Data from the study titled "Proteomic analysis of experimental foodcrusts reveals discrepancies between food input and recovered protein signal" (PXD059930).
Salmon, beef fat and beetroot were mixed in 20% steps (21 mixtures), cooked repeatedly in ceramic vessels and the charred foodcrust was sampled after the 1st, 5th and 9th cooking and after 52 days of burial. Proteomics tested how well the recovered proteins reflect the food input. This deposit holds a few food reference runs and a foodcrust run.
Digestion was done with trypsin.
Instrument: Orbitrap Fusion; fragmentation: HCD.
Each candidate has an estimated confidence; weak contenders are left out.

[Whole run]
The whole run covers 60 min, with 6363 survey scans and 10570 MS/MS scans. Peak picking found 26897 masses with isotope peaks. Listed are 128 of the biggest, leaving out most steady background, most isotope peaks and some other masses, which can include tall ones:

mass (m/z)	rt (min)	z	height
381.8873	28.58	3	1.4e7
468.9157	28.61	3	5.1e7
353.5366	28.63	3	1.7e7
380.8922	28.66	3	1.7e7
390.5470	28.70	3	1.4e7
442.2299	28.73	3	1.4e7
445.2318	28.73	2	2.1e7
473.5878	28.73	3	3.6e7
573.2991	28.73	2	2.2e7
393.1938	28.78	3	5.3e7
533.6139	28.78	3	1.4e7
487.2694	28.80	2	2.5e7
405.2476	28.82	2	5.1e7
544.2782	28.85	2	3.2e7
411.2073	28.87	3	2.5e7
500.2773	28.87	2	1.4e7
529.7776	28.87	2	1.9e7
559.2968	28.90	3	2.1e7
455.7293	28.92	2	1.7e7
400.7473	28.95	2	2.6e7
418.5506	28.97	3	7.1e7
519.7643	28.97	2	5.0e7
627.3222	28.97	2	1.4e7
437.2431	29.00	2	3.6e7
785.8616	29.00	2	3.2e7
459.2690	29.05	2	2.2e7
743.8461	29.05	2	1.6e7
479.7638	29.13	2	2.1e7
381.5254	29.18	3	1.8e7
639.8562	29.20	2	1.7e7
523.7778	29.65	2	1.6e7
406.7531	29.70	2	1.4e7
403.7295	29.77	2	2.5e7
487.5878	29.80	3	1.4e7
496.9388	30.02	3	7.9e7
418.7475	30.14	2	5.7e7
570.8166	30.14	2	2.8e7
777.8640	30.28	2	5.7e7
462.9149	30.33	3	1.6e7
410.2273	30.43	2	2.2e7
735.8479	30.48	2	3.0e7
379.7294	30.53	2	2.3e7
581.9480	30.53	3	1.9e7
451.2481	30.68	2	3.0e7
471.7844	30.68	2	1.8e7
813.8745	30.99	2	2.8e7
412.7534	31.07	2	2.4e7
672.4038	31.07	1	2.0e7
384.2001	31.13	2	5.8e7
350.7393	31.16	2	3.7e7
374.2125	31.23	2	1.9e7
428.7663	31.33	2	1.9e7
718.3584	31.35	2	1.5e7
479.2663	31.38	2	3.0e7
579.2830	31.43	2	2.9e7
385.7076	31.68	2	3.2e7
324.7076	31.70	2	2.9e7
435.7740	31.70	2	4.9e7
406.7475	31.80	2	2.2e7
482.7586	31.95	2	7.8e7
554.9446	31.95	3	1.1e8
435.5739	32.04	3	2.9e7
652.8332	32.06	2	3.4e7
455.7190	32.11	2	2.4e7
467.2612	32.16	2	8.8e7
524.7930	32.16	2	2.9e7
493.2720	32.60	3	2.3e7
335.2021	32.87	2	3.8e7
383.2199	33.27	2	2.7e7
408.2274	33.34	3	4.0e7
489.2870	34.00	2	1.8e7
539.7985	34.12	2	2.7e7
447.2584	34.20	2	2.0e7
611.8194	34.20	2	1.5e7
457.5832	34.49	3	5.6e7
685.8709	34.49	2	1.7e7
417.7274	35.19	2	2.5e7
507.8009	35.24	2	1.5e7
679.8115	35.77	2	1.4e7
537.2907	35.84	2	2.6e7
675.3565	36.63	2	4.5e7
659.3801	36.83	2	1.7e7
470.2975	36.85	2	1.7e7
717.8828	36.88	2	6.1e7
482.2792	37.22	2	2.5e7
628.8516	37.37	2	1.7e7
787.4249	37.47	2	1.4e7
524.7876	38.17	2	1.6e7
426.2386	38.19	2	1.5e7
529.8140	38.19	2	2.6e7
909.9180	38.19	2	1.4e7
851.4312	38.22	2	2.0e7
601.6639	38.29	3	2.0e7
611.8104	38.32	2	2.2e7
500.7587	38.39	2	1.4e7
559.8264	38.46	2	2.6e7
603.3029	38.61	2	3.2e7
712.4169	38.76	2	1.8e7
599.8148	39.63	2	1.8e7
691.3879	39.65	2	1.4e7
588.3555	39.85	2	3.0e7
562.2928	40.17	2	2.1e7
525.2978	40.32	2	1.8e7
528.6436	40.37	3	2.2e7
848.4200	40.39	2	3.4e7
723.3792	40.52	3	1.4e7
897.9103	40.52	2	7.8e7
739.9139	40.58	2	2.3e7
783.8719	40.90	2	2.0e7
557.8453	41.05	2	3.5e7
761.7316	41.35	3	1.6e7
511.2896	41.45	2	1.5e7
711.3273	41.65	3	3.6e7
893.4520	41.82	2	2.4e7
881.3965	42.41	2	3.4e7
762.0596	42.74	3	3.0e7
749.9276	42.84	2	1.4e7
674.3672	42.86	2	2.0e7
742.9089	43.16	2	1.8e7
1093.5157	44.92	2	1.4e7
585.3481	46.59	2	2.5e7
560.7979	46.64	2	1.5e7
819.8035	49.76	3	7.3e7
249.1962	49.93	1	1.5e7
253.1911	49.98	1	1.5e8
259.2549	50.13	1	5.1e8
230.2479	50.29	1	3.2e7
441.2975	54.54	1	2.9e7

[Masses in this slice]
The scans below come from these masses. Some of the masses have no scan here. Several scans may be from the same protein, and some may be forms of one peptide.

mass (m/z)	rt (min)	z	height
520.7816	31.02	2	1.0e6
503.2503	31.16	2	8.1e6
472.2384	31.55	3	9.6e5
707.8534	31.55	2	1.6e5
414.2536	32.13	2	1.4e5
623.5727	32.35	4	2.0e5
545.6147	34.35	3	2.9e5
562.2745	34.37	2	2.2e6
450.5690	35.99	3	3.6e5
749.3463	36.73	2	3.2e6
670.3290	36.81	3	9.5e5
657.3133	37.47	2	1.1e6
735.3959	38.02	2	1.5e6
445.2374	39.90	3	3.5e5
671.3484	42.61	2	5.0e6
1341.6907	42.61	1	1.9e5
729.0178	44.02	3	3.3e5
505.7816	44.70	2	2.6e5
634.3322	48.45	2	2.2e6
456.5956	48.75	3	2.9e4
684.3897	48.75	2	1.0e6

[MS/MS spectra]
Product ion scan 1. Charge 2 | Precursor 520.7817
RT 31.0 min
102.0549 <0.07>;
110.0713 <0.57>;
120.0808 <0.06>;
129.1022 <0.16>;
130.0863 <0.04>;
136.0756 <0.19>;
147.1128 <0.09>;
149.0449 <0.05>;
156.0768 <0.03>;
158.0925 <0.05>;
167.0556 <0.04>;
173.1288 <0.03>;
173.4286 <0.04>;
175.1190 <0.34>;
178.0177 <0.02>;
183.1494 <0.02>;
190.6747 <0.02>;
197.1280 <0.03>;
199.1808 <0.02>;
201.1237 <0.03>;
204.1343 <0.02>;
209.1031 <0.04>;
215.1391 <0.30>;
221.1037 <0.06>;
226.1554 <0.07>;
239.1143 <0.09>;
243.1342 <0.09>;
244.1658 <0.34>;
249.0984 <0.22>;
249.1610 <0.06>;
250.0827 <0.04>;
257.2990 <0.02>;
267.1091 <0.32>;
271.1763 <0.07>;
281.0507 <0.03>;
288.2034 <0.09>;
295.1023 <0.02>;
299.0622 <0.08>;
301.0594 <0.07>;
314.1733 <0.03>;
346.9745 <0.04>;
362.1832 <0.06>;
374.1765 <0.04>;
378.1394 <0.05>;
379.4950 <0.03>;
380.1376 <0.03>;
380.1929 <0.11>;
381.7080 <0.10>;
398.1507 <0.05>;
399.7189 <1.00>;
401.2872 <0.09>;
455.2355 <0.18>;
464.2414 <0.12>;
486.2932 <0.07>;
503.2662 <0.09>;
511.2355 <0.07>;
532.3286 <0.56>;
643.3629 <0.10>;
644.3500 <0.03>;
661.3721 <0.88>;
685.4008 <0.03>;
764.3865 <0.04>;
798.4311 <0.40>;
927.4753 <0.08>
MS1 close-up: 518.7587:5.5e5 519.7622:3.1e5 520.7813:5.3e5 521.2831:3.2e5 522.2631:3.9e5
Assignments: {"y1": 175.1190, "y2": 288.2034, "y3": 401.2872, "y4": 532.3286, "y5": 661.3721, "y6": 798.4311, "y6^2": 399.7189, "y7": 927.4753, "y7^2": 464.2414, "b2": 243.1342, "b3": 380.1929, "y1-17": 158.0925, "y2-17": 271.1763, "y5-18": 643.3629, "y5-17": 644.3500, "y7-18^2": 455.2355, "b3-18": 362.1832, "a2": 215.1391, "internal EH-28": 239.1143, "internal EH-18": 249.0984, "internal EH": 267.1091, "internal EML": 374.1765, "internal HEM-18": 380.1376, "internal HEM": 398.1507, "internal HEML": 511.2355, "imm(E)": 102.0549, "imm(H)": 110.0713}
First choice: LEHEMLLR, 0.99

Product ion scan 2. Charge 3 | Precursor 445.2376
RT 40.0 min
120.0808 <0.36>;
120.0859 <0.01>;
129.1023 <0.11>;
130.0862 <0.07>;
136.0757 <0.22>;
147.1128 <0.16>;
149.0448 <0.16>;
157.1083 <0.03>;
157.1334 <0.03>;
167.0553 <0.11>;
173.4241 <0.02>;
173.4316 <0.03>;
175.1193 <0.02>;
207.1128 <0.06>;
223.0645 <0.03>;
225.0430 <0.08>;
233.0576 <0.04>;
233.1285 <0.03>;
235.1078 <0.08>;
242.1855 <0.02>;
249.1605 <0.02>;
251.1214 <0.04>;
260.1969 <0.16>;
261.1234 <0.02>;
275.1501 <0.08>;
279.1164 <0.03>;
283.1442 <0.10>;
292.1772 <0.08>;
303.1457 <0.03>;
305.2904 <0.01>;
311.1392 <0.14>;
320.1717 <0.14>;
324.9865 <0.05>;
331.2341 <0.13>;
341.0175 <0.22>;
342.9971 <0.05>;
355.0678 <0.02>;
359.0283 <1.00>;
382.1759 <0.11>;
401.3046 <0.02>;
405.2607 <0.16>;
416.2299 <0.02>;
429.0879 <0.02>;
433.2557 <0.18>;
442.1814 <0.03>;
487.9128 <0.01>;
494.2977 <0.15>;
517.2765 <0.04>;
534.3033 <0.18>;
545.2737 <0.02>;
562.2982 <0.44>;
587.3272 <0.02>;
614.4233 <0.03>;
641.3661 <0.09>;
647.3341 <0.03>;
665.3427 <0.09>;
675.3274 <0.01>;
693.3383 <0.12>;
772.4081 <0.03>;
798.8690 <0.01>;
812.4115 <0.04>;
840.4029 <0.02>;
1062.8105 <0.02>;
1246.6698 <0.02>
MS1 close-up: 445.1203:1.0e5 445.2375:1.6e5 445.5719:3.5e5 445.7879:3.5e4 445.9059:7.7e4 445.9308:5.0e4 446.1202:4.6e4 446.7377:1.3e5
Assignments: {"y1": 147.1128, "y2": 260.1969, "y3": 331.2341, "y4": 494.2977, "y5": 641.3661, "y6": 772.4081, "b2": 320.1717, "b3": 433.2557, "b4": 562.2982, "b5": 693.3383, "b6": 840.4029, "y1-18": 129.1023, "y1-17": 130.0862, "y2-18": 242.1855, "b2-17": 303.1457, "b3-17": 416.2299, "b4-17": 545.2737, "b5-18": 675.3274, "a2": 292.1772, "a3": 405.2607, "a4": 534.3033, "a5": 665.3427, "a6": 812.4115, "internal YA-28": 207.1128, "internal YA": 235.1078, "internal MF-28": 251.1214, "internal MF": 279.1164, "internal FY-28": 283.1442, "internal FY": 311.1392, "internal FYA": 382.1759, "internal MFY": 442.1814, "imm(F)": 120.0808, "imm(Y)": 136.0757}
First choice: RYLEMFYALK, 0.99

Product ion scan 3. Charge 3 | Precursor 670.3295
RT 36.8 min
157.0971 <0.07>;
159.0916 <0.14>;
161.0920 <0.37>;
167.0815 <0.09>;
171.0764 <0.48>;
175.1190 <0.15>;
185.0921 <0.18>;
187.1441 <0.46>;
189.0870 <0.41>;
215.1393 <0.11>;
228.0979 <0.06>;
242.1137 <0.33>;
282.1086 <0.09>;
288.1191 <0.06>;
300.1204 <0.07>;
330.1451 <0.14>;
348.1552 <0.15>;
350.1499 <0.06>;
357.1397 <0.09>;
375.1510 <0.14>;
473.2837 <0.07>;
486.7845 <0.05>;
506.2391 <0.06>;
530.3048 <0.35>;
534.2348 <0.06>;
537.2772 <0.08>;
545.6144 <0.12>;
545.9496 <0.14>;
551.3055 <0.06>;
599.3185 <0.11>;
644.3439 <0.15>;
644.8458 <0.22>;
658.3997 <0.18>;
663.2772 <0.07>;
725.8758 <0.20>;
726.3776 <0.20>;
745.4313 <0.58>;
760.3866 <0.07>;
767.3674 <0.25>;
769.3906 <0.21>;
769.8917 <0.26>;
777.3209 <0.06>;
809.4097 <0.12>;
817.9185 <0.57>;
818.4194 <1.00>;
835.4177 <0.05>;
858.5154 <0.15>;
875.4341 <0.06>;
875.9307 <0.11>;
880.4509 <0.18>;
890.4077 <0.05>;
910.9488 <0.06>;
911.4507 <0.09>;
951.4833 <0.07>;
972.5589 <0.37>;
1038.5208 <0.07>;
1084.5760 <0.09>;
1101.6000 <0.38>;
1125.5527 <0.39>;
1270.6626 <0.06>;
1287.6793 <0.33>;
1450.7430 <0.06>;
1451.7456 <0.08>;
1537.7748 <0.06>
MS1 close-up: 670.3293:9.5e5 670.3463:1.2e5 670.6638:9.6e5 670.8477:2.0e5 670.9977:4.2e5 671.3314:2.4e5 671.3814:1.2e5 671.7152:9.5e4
Assignments: {"y1": 175.1190, "y4": 473.2837, "y5": 530.3048, "y6": 658.3997, "y7": 745.4313, "y8": 858.5154, "y9": 972.5589, "y9^2": 486.7845, "y10": 1101.6000, "y10^2": 551.3055, "y11": 1287.6793, "y11^2": 644.3439, "y12": 1450.7430, "y12^2": 725.8758, "y13": 1537.7748, "y13^2": 769.3906, "y14^2": 817.9185, "y15^2": 875.4341, "y16^2": 910.9488, "b2": 189.0870, "b4": 375.1510, "y10-17": 1084.5760, "y11-17": 1270.6626, "y13-18^2": 760.3866, "y14-17^2": 809.4097, "b2-18": 171.0764, "b3-18": 242.1137, "b4-18": 357.1397, "a2": 161.0920, "internal PS-28": 157.0971, "internal PS-18": 167.0815, "internal PS": 185.0921, "internal DPS-18": 282.1086, "internal TAD": 288.1191, "internal DPS": 300.1204, "internal PSY-18": 330.1451, "internal PSY": 348.1552, "internal YW": 350.1499, "internal PSYW": 534.2348, "internal PSYWE": 663.2772, "internal PSYWEN": 777.3209, "imm(W)": 159.0916, "y11^2 isotope": 644.8458, "y12^2 isotope": 726.3776, "y13^2 isotope": 769.8917, "y14^2 isotope": 818.4194, "y15^2 isotope": 875.9307, "y16^2 isotope": 911.4507, "y12 isotope": 1451.7456}
First choice: STADPSYWENISKGGLQR, 0.99

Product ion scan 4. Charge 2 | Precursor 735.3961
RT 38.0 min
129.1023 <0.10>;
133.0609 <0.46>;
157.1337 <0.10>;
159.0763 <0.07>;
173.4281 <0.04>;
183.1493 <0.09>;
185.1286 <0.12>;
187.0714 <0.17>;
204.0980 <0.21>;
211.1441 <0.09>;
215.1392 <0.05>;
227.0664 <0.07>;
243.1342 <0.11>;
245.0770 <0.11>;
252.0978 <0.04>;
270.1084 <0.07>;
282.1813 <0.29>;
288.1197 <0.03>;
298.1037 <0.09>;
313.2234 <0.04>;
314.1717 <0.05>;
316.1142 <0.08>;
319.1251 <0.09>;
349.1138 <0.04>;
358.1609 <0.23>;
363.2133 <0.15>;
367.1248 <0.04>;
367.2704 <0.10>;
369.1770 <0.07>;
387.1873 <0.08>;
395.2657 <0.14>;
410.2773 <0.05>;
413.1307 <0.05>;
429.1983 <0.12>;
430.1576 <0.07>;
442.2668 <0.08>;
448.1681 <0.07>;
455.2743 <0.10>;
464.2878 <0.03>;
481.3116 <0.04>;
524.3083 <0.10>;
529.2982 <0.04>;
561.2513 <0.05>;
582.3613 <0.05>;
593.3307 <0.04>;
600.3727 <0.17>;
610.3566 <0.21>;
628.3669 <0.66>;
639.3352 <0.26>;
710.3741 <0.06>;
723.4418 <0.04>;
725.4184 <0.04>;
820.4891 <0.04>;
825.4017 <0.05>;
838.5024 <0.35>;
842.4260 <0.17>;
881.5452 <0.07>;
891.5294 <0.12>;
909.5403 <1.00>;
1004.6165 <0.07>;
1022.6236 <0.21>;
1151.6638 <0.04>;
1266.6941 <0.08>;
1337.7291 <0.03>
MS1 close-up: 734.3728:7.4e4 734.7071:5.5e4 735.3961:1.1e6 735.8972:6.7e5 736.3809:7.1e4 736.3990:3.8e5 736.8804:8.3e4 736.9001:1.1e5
Assignments: {"y1": 133.0609, "y2": 204.0980, "y3": 319.1251, "y4": 448.1681, "y5": 561.2513, "y8": 842.4260, "b3": 313.2234, "b4": 442.2668, "b5": 529.2982, "b6": 628.3669, "b7": 725.4184, "b7^2": 363.2133, "b8": 838.5024, "b9": 909.5403, "b9^2": 455.2743, "b10": 1022.6236, "b11": 1151.6638, "b12": 1266.6941, "b13": 1337.7291, "y2-17": 187.0714, "y4-18": 430.1576, "y8-17": 825.4017, "b6-18": 610.3566, "b8-18": 820.4891, "b9-18": 891.5294, "b10-18": 1004.6165, "a6": 600.3727, "a9": 881.5452, "internal LA-28": 157.1337, "internal PL-28": 183.1493, "internal LA": 185.1286, "internal PL": 211.1441, "internal IE-28": 215.1392, "internal ED-18": 227.0664, "internal IE": 243.1342, "internal ED": 245.0770, "internal AES-18": 270.1084, "internal PLA": 282.1813, "internal AES": 288.1197, "internal EDA-18": 298.1037, "internal LAE": 314.1717, "internal EDA": 316.1142, "internal IED": 358.1609, "internal AESV": 387.1873, "internal PLAI": 395.2657, "internal AIED": 429.1983, "internal PLAIE": 524.3083, "internal PLAIED": 639.3352}
First choice: KLAESVPLAIEDAN, 0.99

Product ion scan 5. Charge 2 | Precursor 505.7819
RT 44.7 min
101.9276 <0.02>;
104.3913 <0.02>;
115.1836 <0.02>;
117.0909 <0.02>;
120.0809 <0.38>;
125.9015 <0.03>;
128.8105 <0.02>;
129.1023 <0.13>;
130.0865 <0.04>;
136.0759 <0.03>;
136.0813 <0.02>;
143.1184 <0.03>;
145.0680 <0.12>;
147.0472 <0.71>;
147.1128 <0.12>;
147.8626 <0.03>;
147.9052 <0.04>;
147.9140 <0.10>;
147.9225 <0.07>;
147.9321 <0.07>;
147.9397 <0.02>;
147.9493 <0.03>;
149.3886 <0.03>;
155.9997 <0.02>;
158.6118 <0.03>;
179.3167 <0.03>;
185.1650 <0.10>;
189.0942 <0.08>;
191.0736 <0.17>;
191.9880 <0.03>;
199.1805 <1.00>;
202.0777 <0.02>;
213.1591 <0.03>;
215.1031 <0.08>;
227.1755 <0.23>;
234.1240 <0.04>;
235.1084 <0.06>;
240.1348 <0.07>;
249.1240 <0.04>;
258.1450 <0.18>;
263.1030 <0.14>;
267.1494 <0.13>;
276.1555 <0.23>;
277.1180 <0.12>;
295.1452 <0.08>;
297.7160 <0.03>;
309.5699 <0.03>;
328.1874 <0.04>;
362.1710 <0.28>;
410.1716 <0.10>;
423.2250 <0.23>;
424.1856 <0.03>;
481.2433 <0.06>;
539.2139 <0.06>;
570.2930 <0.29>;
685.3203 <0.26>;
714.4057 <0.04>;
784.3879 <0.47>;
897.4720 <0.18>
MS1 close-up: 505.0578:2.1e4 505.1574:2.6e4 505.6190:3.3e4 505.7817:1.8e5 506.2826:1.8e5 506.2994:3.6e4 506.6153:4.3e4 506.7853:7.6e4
Assignments: {"y1": 147.1128, "y2": 276.1555, "y3": 423.2250, "y4": 570.2930, "y5": 685.3203, "y6": 784.3879, "y7": 897.4720, "b2": 227.1755, "y1-18": 129.1023, "y1-17": 130.0865, "y2-18": 258.1450, "a2": 199.1805, "internal LV-28": 185.1650, "internal LV": 213.1591, "internal VD": 215.1031, "internal DF-28": 235.1084, "internal FE-28": 249.1240, "internal DF": 263.1030, "internal FF-28": 267.1494, "internal FE": 277.1180, "internal FF": 295.1452, "internal LVD": 328.1874, "internal VDF": 362.1710, "internal DFF": 410.1716, "internal FFE": 424.1856, "internal DFFE": 539.2139, "imm(F)": 120.0809}
First choice: LLVDFFEK, 0.99

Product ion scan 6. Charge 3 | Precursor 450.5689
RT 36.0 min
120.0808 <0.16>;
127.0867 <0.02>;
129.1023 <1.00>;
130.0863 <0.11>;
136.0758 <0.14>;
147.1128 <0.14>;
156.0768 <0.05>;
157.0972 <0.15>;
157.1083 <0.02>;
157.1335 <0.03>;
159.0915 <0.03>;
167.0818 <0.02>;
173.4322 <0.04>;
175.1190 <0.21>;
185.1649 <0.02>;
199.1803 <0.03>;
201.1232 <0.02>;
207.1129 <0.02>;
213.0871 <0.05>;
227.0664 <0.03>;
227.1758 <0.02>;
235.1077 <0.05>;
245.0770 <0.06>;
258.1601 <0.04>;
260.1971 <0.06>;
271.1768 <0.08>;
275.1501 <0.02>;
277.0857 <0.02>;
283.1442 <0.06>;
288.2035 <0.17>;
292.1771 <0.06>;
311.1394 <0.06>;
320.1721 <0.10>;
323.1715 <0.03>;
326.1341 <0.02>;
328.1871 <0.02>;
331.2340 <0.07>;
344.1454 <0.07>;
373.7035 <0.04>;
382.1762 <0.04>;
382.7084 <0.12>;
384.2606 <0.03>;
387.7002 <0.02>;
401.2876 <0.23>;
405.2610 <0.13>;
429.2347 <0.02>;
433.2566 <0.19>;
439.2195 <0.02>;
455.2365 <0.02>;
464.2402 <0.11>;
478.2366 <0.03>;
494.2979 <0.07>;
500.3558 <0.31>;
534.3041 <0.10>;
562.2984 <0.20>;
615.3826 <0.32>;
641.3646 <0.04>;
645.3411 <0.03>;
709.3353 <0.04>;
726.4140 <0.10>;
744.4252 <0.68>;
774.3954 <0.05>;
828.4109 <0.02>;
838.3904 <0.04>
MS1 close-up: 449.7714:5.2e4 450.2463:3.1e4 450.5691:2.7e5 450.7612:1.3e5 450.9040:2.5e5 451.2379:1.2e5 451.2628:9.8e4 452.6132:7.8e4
Relative to scan 2, this peptide measures about 15.99 Da heavier. Shared peaks include that scan's b2, b3, b4, y1, y2, y3, y4 and y5. Moved by the same mass: that scan's b5 to 709.3353.
Assignments: {"y1": 147.1128, "y2": 260.1971, "y3": 331.2340, "y4": 494.2979, "y5": 641.3646, "b2": 320.1721, "b3": 433.2566, "b4": 562.2984, "b5": 709.3353, "y1-18": 129.1023, "y1-17": 130.0863, "b6-18": 838.3904, "a2": 292.1771, "a3": 405.2610, "a4": 534.3041, "prec-64^3": 429.2347, "internal FYA": 382.1762, "imm(F)": 120.0808, "imm(Y)": 136.0758}
First choice: RYLEM(ox)FYALK, 0.99

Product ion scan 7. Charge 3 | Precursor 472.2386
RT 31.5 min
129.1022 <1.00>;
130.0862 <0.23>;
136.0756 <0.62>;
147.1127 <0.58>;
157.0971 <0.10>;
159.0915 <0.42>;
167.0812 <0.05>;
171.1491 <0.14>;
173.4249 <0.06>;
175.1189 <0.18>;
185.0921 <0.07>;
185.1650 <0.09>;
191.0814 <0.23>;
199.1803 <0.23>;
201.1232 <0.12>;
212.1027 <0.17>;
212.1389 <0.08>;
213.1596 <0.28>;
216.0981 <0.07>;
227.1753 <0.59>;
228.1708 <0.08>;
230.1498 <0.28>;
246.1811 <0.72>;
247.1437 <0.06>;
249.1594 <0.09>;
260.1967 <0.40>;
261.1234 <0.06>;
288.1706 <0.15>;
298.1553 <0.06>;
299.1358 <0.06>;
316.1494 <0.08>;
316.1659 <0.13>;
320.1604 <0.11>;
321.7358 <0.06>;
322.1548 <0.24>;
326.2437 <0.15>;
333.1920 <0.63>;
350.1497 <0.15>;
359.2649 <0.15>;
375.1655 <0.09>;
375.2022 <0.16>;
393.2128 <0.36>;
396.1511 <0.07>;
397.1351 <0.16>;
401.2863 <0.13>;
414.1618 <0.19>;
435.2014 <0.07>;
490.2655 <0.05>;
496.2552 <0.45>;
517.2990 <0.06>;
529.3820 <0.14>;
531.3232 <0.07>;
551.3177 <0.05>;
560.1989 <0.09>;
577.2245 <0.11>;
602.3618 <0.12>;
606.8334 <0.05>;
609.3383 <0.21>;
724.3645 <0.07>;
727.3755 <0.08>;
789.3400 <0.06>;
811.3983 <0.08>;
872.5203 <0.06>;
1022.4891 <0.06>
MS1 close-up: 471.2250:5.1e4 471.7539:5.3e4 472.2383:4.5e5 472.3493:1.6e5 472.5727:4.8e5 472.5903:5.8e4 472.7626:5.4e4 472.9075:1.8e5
Assignments: {"y1": 147.1127, "y2": 333.1920, "y3": 496.2552, "y4": 609.3383, "y5": 724.3645, "y6": 811.3983, "y8": 1022.4891, "b2": 230.1498, "b3": 393.2128, "b4": 490.2655, "y1-18": 129.1022, "y1-17": 130.0862, "y2-17": 316.1659, "b2-18": 212.1389, "b3-18": 375.2022, "b7-17": 789.3400, "internal PNS": 299.1358, "internal SDI": 316.1494, "internal YPN": 375.1655, "internal PNSD": 414.1618, "imm(Y)": 136.0756, "imm(W)": 159.0915}
First choice: TKYPNSDIYWK, 0.99

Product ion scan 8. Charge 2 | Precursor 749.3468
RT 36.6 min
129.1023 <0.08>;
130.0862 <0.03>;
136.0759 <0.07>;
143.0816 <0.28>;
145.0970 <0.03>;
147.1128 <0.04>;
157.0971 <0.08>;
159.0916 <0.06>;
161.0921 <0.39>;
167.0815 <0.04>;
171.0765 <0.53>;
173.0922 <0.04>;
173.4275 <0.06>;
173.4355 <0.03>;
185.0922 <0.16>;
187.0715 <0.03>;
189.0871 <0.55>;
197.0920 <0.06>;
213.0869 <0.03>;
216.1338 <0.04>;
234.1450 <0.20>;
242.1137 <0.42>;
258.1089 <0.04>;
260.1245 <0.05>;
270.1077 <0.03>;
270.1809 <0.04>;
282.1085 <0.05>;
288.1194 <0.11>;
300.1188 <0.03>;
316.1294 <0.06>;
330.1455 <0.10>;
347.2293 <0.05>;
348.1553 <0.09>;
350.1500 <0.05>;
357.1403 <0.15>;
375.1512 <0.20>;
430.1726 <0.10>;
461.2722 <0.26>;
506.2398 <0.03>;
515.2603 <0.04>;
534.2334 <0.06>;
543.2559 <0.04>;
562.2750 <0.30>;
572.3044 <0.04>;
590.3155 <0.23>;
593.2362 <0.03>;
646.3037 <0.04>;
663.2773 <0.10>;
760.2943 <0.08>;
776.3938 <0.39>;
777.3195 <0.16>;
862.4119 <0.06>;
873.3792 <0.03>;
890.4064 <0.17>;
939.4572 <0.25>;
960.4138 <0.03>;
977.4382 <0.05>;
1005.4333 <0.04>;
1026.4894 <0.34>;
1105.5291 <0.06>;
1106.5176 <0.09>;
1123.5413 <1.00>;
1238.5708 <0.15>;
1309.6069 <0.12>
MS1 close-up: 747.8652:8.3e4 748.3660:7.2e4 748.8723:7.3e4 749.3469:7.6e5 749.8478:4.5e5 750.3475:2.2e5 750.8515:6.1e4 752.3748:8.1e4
Against scan 3, the neutral mass is about 511.29 Da lighter. The peaks in common include scan 3's b2 and b4. Moved by the same mass: scan 3's y6 to 147.1128 (y1 here), y7 to 234.1450 (y2 here), y8 to 347.2293 (y3 here), y9 to 461.2722 (y4 here), y10 to 590.3155 (y5 here).
Assignments: {"y1": 147.1128, "y2": 234.1450, "y3": 347.2293, "y4": 461.2722, "y5": 590.3155, "y6": 776.3938, "y7": 939.4572, "y8": 1026.4894, "y9": 1123.5413, "y9^2": 562.2750, "y10": 1238.5708, "y11": 1309.6069, "b2": 189.0871, "b3": 260.1245, "b4": 375.1512, "y1-18": 129.1023, "y1-17": 130.0862, "y2-18": 216.1338, "y5-18": 572.3044, "y9-18": 1105.5291, "y9-17": 1106.5176, "y11-18^2": 646.3037, "b2-18": 171.0765, "b3-18": 242.1137, "b4-18": 357.1403, "a2": 161.0921, "internal TA-28": 145.0970, "internal PS-28": 157.0971, "internal PS-18": 167.0815, "internal TA": 173.0922, "internal PS": 185.0922, "internal AD": 187.0715, "internal DP": 213.0869, "internal TAD-18": 270.1077, "internal DPS-18": 282.1085, "internal TAD": 288.1194, "internal DPS": 300.1188, "internal WE": 316.1294, "internal PSY-18": 330.1455, "internal PSY": 348.1553, "internal YW": 350.1500, "internal WEN": 430.1726, "internal PSYW": 534.2334, "internal WENI": 543.2559, "internal YWEN": 593.2362, "internal PSYWE": 663.2773, "internal PSYWEN": 777.3195, "imm(Y)": 136.0759, "imm(W)": 159.0916}
First choice: STADPSYWENISK, 0.99

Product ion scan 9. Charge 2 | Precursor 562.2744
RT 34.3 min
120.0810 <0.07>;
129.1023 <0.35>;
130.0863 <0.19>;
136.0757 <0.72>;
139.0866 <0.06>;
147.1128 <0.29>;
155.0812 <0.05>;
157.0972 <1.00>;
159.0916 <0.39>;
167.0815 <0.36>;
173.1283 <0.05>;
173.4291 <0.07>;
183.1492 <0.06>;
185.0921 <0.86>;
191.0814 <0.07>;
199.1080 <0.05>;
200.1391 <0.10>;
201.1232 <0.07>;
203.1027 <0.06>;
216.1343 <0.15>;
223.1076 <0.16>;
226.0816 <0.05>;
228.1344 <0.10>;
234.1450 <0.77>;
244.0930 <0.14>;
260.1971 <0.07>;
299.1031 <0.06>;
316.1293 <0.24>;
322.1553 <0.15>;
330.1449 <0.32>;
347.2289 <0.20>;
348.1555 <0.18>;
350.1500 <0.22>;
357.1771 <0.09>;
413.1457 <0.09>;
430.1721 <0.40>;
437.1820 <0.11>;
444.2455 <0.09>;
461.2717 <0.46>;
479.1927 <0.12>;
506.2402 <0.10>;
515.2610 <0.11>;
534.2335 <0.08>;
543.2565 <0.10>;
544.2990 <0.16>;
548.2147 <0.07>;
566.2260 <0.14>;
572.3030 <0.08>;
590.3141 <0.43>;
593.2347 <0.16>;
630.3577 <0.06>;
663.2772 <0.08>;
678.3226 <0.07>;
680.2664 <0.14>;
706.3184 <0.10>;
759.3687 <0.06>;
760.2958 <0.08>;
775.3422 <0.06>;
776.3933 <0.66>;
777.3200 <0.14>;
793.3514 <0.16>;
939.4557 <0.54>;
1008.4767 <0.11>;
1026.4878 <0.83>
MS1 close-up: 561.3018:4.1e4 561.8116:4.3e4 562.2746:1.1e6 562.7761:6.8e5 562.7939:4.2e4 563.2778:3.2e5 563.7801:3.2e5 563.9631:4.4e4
Against scan 8, this peptide measures about 374.14 Da lighter. Recurring here: that scan's y1, y2, y3, y4, y5, y6, y7 and y8.
Assignments: {"y1": 147.1128, "y2": 234.1450, "y3": 347.2289, "y4": 461.2717, "y5": 590.3141, "y6": 776.3933, "y7": 939.4557, "y8": 1026.4878, "b2": 185.0921, "b3": 348.1555, "b4": 534.2335, "b5": 663.2772, "b6": 777.3200, "y1-18": 129.1023, "y1-17": 130.0863, "y2-18": 216.1343, "y4-17": 444.2455, "y5-18": 572.3030, "y6-17": 759.3687, "y8-18": 1008.4767, "b2-18": 167.0815, "b3-18": 330.1449, "b6-17": 760.2958, "a2": 157.0972, "a4": 506.2402, "internal IS-28": 173.1283, "internal NI-28": 200.1391, "internal IS": 201.1232, "internal EN-18": 226.0816, "internal NI": 228.1344, "internal EN": 244.0930, "internal WE": 316.1293, "internal YW-28": 322.1553, "internal YW": 350.1500, "internal ENI": 357.1771, "internal WEN": 430.1721, "internal SYW": 437.1820, "internal YWE": 479.1927, "internal WENI": 543.2565, "internal SYWE": 566.2260, "internal YWEN": 593.2347, "imm(Y)": 136.0757, "imm(W)": 159.0916}
First choice: PSYWENISK, 0.99

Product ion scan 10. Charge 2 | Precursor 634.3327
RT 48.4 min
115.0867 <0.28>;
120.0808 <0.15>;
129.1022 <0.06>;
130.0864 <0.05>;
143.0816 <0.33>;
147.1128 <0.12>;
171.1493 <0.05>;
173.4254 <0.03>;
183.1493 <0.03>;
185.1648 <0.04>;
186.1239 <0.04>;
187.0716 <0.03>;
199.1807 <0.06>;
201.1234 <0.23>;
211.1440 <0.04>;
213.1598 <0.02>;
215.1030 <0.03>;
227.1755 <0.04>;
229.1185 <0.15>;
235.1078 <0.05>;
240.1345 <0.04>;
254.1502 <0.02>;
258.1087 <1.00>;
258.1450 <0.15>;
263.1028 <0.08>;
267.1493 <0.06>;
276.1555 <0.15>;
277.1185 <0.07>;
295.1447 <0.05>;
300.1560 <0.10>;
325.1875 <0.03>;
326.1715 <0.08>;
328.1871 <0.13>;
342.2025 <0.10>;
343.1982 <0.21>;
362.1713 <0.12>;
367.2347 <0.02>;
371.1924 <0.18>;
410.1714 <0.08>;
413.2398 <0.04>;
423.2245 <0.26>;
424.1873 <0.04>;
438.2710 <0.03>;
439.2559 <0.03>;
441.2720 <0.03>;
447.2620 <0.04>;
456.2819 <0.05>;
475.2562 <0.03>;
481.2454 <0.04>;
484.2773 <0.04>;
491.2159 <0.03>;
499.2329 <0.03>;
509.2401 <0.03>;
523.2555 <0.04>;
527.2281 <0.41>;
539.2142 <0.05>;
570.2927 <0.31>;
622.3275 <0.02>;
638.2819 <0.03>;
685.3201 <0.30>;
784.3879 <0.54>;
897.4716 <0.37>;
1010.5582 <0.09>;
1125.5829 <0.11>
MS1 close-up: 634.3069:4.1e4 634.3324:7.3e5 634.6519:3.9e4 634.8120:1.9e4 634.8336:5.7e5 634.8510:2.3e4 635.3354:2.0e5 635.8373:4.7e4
Compared with scan 5, this peptide measures about 257.10 Da heavier. The peaks in common include that scan's y1, y2, y3, y4, y5, y6 and y7. Moved by the same mass: that scan's b2 to 484.2773 (b5 here).
Assignments: {"y1": 147.1128, "y2": 276.1555, "y3": 423.2245, "y4": 570.2927, "y5": 685.3201, "y6": 784.3879, "y7": 897.4716, "y8": 1010.5582, "y9": 1125.5829, "b2": 143.0816, "b3": 258.1087, "b4": 371.1924, "b5": 484.2773, "y1-18": 129.1022, "y1-17": 130.0864, "y2-18": 258.1450, "a2": 115.0867, "a4": 343.1982, "a5": 456.2819, "internal LV-28": 185.1648, "internal AD": 187.0716, "internal LL-28": 199.1807, "internal DL-28": 201.1234, "internal LV": 213.1598, "internal VD": 215.1030, "internal LL": 227.1755, "internal DL": 229.1185, "internal DF-28": 235.1078, "internal DF": 263.1028, "internal FF-28": 267.1493, "internal FE": 277.1185, "internal FF": 295.1447, "internal ADL": 300.1560, "internal LVD": 328.1871, "internal DLL": 342.2025, "internal VDF": 362.1713, "internal DFF": 410.1714, "internal ADLL": 413.2398, "internal FFE": 424.1873, "internal DLLV": 441.2720, "internal LVDF": 475.2562, "internal VDFF": 509.2401, "internal DFFE": 539.2142, "imm(F)": 120.0808}
First choice: AADLLVDFFEK, 0.99

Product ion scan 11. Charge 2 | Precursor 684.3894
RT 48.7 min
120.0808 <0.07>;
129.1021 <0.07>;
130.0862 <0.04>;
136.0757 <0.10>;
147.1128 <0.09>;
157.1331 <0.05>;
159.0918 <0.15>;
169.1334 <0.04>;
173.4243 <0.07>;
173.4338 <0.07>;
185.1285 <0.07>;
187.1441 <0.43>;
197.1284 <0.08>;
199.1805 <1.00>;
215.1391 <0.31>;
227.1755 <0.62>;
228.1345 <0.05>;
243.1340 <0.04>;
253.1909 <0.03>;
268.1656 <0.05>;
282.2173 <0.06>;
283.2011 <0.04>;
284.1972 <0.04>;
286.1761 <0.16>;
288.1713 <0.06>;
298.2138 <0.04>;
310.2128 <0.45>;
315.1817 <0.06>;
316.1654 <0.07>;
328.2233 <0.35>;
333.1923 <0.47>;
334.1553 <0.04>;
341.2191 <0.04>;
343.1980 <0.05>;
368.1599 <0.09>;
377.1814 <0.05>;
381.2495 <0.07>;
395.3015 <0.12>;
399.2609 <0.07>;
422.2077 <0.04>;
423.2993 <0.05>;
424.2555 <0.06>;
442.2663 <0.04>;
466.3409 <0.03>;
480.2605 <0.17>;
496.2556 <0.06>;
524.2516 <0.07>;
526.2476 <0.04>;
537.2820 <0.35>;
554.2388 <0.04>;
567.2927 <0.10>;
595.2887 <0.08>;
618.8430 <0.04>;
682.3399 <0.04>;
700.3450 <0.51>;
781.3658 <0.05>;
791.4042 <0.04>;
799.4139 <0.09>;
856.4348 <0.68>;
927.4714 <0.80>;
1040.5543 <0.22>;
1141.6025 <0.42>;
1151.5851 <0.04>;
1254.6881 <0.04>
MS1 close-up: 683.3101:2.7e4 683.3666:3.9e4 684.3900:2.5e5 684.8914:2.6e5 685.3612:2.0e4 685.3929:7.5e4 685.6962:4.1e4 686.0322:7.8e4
Assignments: {"y1": 147.1128, "y2": 333.1923, "y3": 480.2605, "y4": 537.2820, "y5": 700.3450, "y6": 799.4139, "y7": 856.4348, "y8": 927.4714, "y9": 1040.5543, "y10": 1141.6025, "y11": 1254.6881, "b2": 227.1755, "b3": 328.2233, "y1-18": 129.1021, "y1-17": 130.0862, "y2-18": 315.1817, "y2-17": 316.1654, "y11-18^2": 618.8430, "b3-18": 310.2128, "b4-18": 423.2993, "a2": 199.1805, "internal LA-28": 157.1331, "internal LA": 185.1285, "internal LT-28": 187.1441, "internal LT-18": 197.1284, "internal LT": 215.1391, "internal AGV": 228.1345, "internal TLA-18": 268.1656, "internal TLA": 286.1761, "internal FW": 334.1553, "internal LAGV": 341.2191, "internal TLAG": 343.1980, "internal YGF": 368.1599, "internal GVYG": 377.1814, "internal LTLA": 399.2609, "internal YGFW": 554.2388, "imm(F)": 120.0808, "imm(Y)": 136.0757, "imm(W)": 159.0918}
First choice: LLTLAGVYGFWK, 0.99

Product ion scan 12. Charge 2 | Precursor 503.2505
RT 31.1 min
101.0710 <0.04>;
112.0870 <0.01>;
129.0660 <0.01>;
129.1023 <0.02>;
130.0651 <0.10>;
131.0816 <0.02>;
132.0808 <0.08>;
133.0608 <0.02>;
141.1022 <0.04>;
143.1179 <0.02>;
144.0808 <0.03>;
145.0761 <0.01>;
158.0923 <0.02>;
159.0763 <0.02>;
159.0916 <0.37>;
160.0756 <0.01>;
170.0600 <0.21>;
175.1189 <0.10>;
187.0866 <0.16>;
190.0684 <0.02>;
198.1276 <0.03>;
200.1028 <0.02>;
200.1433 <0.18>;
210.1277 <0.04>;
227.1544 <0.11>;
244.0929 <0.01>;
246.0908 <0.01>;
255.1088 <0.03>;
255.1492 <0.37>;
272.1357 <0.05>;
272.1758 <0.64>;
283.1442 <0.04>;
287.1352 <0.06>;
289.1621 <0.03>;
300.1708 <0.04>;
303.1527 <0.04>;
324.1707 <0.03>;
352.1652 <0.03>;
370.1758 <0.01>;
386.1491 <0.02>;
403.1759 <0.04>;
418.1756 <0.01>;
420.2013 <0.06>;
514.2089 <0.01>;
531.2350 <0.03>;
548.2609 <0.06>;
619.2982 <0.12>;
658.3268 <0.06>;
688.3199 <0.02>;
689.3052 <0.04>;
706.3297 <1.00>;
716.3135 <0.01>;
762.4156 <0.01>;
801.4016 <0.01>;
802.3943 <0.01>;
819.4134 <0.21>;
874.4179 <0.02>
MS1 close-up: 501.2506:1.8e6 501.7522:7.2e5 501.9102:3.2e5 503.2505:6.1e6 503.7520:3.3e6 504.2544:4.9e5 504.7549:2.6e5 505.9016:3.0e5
Assignments: {"y1": 175.1189, "y2": 289.1621, "y3": 420.2013, "y4": 548.2609, "y5": 619.2982, "y6": 706.3297, "y7": 819.4134, "b2": 300.1708, "y1-17": 158.0923, "y2-17": 272.1357, "y3-17": 403.1759, "y4-17": 531.2350, "y6-18": 688.3199, "y6-17": 689.3052, "y7-18": 801.4016, "y7-17": 802.3943, "a2": 272.1758, "internal SA-28": 131.0816, "internal SA": 159.0763, "internal AQ": 200.1028, "internal MN": 246.0908, "internal SAQ": 287.1352, "internal SAQM": 418.1756, "imm(Q)": 101.0710, "imm(R-17)": 112.0870, "imm(W)": 159.0916}
First choice: WISAQMNR, 0.99

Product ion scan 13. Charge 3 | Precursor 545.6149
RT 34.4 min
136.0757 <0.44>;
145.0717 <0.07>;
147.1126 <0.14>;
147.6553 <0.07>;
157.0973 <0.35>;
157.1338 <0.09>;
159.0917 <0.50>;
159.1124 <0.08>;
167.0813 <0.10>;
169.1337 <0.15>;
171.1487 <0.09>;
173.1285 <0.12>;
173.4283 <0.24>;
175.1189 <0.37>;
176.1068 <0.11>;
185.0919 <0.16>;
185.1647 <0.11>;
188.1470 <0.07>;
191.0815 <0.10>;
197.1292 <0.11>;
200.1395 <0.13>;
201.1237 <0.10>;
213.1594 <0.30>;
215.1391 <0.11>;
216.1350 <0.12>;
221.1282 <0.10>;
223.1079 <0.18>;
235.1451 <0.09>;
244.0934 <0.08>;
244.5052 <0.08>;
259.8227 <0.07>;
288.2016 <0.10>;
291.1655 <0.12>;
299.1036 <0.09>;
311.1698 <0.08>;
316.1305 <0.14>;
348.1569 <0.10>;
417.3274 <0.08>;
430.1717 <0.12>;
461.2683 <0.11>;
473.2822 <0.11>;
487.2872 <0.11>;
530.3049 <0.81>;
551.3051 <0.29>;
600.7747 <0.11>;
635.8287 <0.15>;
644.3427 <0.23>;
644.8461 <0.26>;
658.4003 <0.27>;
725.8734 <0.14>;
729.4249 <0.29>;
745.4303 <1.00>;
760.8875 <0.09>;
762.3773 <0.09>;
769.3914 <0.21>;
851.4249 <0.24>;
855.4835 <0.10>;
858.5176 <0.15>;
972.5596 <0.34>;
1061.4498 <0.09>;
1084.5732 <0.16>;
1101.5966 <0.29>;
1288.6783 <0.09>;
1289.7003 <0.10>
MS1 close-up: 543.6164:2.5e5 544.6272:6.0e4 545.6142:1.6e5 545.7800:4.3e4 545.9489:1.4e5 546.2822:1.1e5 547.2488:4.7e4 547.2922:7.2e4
Compared with scan 3, the neutral mass is about 374.14 Da lighter. The peaks in common include that scan's y7, y8, y9, y10, y10^2, y11^2, y12^2 and y13^2.
Assignments: {"y1": 175.1189, "y4": 473.2822, "y5": 530.3049, "y6": 658.4003, "y7": 745.4303, "y8": 858.5176, "y9": 972.5596, "y10": 1101.5966, "y10^2": 551.3051, "y11^2": 644.3427, "y12^2": 725.8734, "y13^2": 769.3914, "b2": 185.0919, "b3": 348.1569, "y10-17": 1084.5732, "y11-17^2": 635.8287, "b2-18": 167.0813, "a2": 157.0973, "internal IS-28": 173.1285, "internal IS": 201.1237, "internal SK": 216.1350, "internal EN": 244.0934, "internal WE": 316.1305, "internal WEN": 430.1717, "imm(Y)": 136.0757, "imm(W)": 159.0917, "y11^2 isotope": 644.8461}
First choice: PSYWENISKGGLQR, 0.99

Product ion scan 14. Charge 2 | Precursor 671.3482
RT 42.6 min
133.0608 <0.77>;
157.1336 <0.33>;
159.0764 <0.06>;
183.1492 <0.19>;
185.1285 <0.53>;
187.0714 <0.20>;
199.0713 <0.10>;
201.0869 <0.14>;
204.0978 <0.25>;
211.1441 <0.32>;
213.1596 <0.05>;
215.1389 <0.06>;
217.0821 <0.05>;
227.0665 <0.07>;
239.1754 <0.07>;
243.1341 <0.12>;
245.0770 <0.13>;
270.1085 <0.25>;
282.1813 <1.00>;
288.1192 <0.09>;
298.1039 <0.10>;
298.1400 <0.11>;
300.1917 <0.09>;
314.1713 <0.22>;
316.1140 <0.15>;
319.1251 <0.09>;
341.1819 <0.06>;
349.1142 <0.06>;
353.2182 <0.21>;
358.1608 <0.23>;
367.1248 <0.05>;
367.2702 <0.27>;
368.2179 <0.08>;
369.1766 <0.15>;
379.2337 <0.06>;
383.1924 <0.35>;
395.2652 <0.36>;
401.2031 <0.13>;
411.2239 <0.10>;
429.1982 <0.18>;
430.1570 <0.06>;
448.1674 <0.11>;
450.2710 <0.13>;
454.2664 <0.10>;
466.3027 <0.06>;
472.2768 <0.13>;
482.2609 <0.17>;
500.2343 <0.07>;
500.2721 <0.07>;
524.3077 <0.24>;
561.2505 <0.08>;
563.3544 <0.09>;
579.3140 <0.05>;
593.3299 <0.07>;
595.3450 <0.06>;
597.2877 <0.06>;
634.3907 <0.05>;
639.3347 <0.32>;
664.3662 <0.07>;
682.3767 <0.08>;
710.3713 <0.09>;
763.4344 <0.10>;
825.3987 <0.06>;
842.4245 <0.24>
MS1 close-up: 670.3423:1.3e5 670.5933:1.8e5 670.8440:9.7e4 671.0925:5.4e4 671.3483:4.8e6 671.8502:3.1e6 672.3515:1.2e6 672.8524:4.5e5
Compared with scan 4, the neutral mass is about 128.10 Da lighter. Recurring here: scan 4's y1, y2, y3, y4, y5 and y8. Moved by the same mass: that scan's b3 to 185.1285 (b2 here), b4 to 314.1713 (b3 here), b5 to 401.2031 (b4 here), b6 to 500.2721 (b5 here).
Assignments: {"y1": 133.0608, "y2": 204.0978, "y3": 319.1251, "y4": 448.1674, "y5": 561.2505, "y8": 842.4245, "b2": 185.1285, "b3": 314.1713, "b4": 401.2031, "b5": 500.2721, "y2-17": 187.0714, "y4-18": 430.1570, "y8-17": 825.3987, "b4-18": 383.1924, "b5-18": 482.2609, "b6-18": 579.3140, "b8-18": 763.4344, "a2": 157.1336, "a5": 472.2768, "internal AES-18": 270.1085, "internal PLA": 282.1813, "internal AES": 288.1192, "internal EDA-18": 298.1039, "internal EDA": 316.1140, "internal IED": 358.1608, "internal PLAI": 395.2652, "internal AIED": 429.1982, "internal PLAIE": 524.3077, "internal PLAIED": 639.3347}
First choice: LAESVPLAIEDAN, 0.99

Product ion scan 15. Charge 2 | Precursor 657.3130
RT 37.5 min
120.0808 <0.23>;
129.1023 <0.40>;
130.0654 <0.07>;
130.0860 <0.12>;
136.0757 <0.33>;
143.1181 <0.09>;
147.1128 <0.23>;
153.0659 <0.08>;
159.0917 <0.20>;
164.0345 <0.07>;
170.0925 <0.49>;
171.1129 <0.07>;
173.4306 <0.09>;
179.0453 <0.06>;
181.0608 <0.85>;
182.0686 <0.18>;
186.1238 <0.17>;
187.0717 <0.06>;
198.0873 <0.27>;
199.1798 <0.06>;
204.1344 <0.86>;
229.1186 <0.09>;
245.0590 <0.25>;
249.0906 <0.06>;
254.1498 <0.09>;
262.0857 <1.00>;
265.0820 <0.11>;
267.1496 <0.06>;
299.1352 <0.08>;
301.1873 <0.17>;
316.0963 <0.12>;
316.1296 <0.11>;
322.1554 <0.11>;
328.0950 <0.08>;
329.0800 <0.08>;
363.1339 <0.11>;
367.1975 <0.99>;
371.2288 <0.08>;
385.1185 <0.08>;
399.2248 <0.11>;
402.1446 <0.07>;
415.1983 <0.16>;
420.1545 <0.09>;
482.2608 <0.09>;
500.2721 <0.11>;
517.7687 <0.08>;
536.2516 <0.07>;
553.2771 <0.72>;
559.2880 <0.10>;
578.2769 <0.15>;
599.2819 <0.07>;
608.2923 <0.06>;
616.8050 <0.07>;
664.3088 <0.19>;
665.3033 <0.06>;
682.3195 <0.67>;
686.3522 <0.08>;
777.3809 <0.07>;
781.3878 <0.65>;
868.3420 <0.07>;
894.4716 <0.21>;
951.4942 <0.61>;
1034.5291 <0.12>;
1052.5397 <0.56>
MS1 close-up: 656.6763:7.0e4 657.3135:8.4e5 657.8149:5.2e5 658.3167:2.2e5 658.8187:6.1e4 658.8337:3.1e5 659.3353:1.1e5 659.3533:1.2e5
Assignments: {"y1": 147.1128, "y2": 204.1344, "y3": 367.1975, "y4": 553.2771, "y5": 682.3195, "y6": 781.3878, "y7": 894.4716, "y8": 951.4942, "y9": 1052.5397, "b2": 262.0857, "b3": 363.1339, "b4": 420.1545, "y1-18": 129.1023, "y1-17": 130.0860, "y2-18": 186.1238, "y4-17": 536.2516, "y5-18": 664.3088, "y9-18": 1034.5291, "y9-18^2": 517.7687, "b2-64": 198.0873, "b2-17": 245.0590, "b3-64": 299.1352, "b4-18": 402.1446, "internal GL-28": 143.1181, "internal GL": 171.1129, "internal VE": 229.1186, "internal M(ox)T": 249.0906, "internal EW": 316.1296, "internal TGLV": 371.2288, "internal GLVE": 399.2248, "internal VEW": 415.1983, "imm(Y)": 136.0757, "imm(W)": 159.0917}
First choice: NM(ox)TGLVEWYGK, 0.99

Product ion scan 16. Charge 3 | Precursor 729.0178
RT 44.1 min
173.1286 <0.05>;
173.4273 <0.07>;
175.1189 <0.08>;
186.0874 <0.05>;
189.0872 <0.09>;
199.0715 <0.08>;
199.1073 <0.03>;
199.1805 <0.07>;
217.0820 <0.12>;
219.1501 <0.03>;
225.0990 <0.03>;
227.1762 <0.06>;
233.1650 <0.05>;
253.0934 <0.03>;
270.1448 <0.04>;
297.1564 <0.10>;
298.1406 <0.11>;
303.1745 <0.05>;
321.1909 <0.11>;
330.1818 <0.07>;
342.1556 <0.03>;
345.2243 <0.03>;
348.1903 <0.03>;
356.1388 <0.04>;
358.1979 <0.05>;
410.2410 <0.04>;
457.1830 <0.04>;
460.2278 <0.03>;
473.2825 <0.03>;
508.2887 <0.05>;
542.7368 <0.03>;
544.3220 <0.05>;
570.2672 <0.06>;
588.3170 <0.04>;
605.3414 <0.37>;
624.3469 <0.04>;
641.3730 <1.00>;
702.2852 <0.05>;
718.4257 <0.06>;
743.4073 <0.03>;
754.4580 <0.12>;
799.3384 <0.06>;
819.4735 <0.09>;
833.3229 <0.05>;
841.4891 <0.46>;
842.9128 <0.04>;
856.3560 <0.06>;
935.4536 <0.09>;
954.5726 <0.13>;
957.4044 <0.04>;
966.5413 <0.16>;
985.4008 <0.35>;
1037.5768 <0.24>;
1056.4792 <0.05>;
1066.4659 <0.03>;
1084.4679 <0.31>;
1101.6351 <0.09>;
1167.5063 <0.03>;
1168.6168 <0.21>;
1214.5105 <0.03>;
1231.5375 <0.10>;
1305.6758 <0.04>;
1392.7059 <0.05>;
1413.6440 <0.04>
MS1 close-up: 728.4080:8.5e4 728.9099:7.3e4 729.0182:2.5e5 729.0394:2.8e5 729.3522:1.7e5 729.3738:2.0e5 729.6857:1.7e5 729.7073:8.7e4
Assignments: {"y1": 175.1189, "y4": 508.2887, "y5": 605.3414, "y5^2": 303.1745, "y6": 718.4257, "y7": 819.4735, "y7^2": 410.2410, "y8": 966.5413, "y9": 1037.5768, "y10": 1168.6168, "y11": 1305.6758, "y12": 1392.7059, "y14^2": 842.9128, "y16^2": 935.4536, "b2": 217.0820, "y5-17": 588.3170, "b2-18": 199.0715, "b3-18": 298.1406, "a2": 189.0872, "internal SHM": 356.1388}
First choice: DTVGQYESHMAFTLPGLYR, 0.99
Probable second peptide in the scan: GFHDINDGEVFLSLPAQIGR, 3+, precursor 729.04. Ions: b3 342.1556, y3 345.2243, b4 457.1830, y4 473.2825, y5 544.3220, b5 570.2672, y6 641.3730, y7 754.4580, b7 799.3384, y8 841.4891, b8 856.3560, y9 954.5726, b9 985.4008, b10 1084.4679, b11 1231.5375

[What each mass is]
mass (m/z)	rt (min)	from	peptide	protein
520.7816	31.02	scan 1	LEHEMLLR	SBSS2
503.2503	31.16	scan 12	WISAQMNR	SBSS2
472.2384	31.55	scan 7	TKYPNSDIYWK	SBSS2
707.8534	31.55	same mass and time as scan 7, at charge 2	TKYPNSDIYWK	SBSS2
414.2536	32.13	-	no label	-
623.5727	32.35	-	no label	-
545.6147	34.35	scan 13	PSYWENISKGGLQR	SBSS2
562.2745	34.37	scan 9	PSYWENISK	SBSS2
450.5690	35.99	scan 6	RYLEM(ox)FYALK	SBSS2
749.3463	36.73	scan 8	STADPSYWENISK	SBSS2
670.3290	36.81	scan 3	STADPSYWENISKGGLQR	SBSS2
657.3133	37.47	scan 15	NM(ox)TGLVEWYGK	SBSS2
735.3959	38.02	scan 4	KLAESVPLAIEDAN	SBSS2
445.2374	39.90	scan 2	RYLEMFYALK	SBSS2
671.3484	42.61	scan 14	LAESVPLAIEDAN	SBSS2
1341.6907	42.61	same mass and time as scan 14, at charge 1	LAESVPLAIEDAN	SBSS2
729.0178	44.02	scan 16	DTVGQYESHMAFTLPGLYR	SBSS2
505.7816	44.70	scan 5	LLVDFFEK	SBSS2
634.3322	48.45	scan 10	AADLLVDFFEK	SBSS2
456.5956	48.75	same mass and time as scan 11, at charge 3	LLTLAGVYGFWK	SBSS2
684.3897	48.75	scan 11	LLTLAGVYGFWK	SBSS2

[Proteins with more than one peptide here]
- Scans 1, 2, 3, 4, 5, 6, 7, 8, 9, 10, 11, 12, 13, 14, 15 and 16: 15 peptides of Sucrose synthase (SBSS2, Q6SJP5). These scans cover residues 310-317, 438-448, 486-504, 581-591, 639-646, 715-743, 757-768, 780-789 and 792-805 of its 805 residues.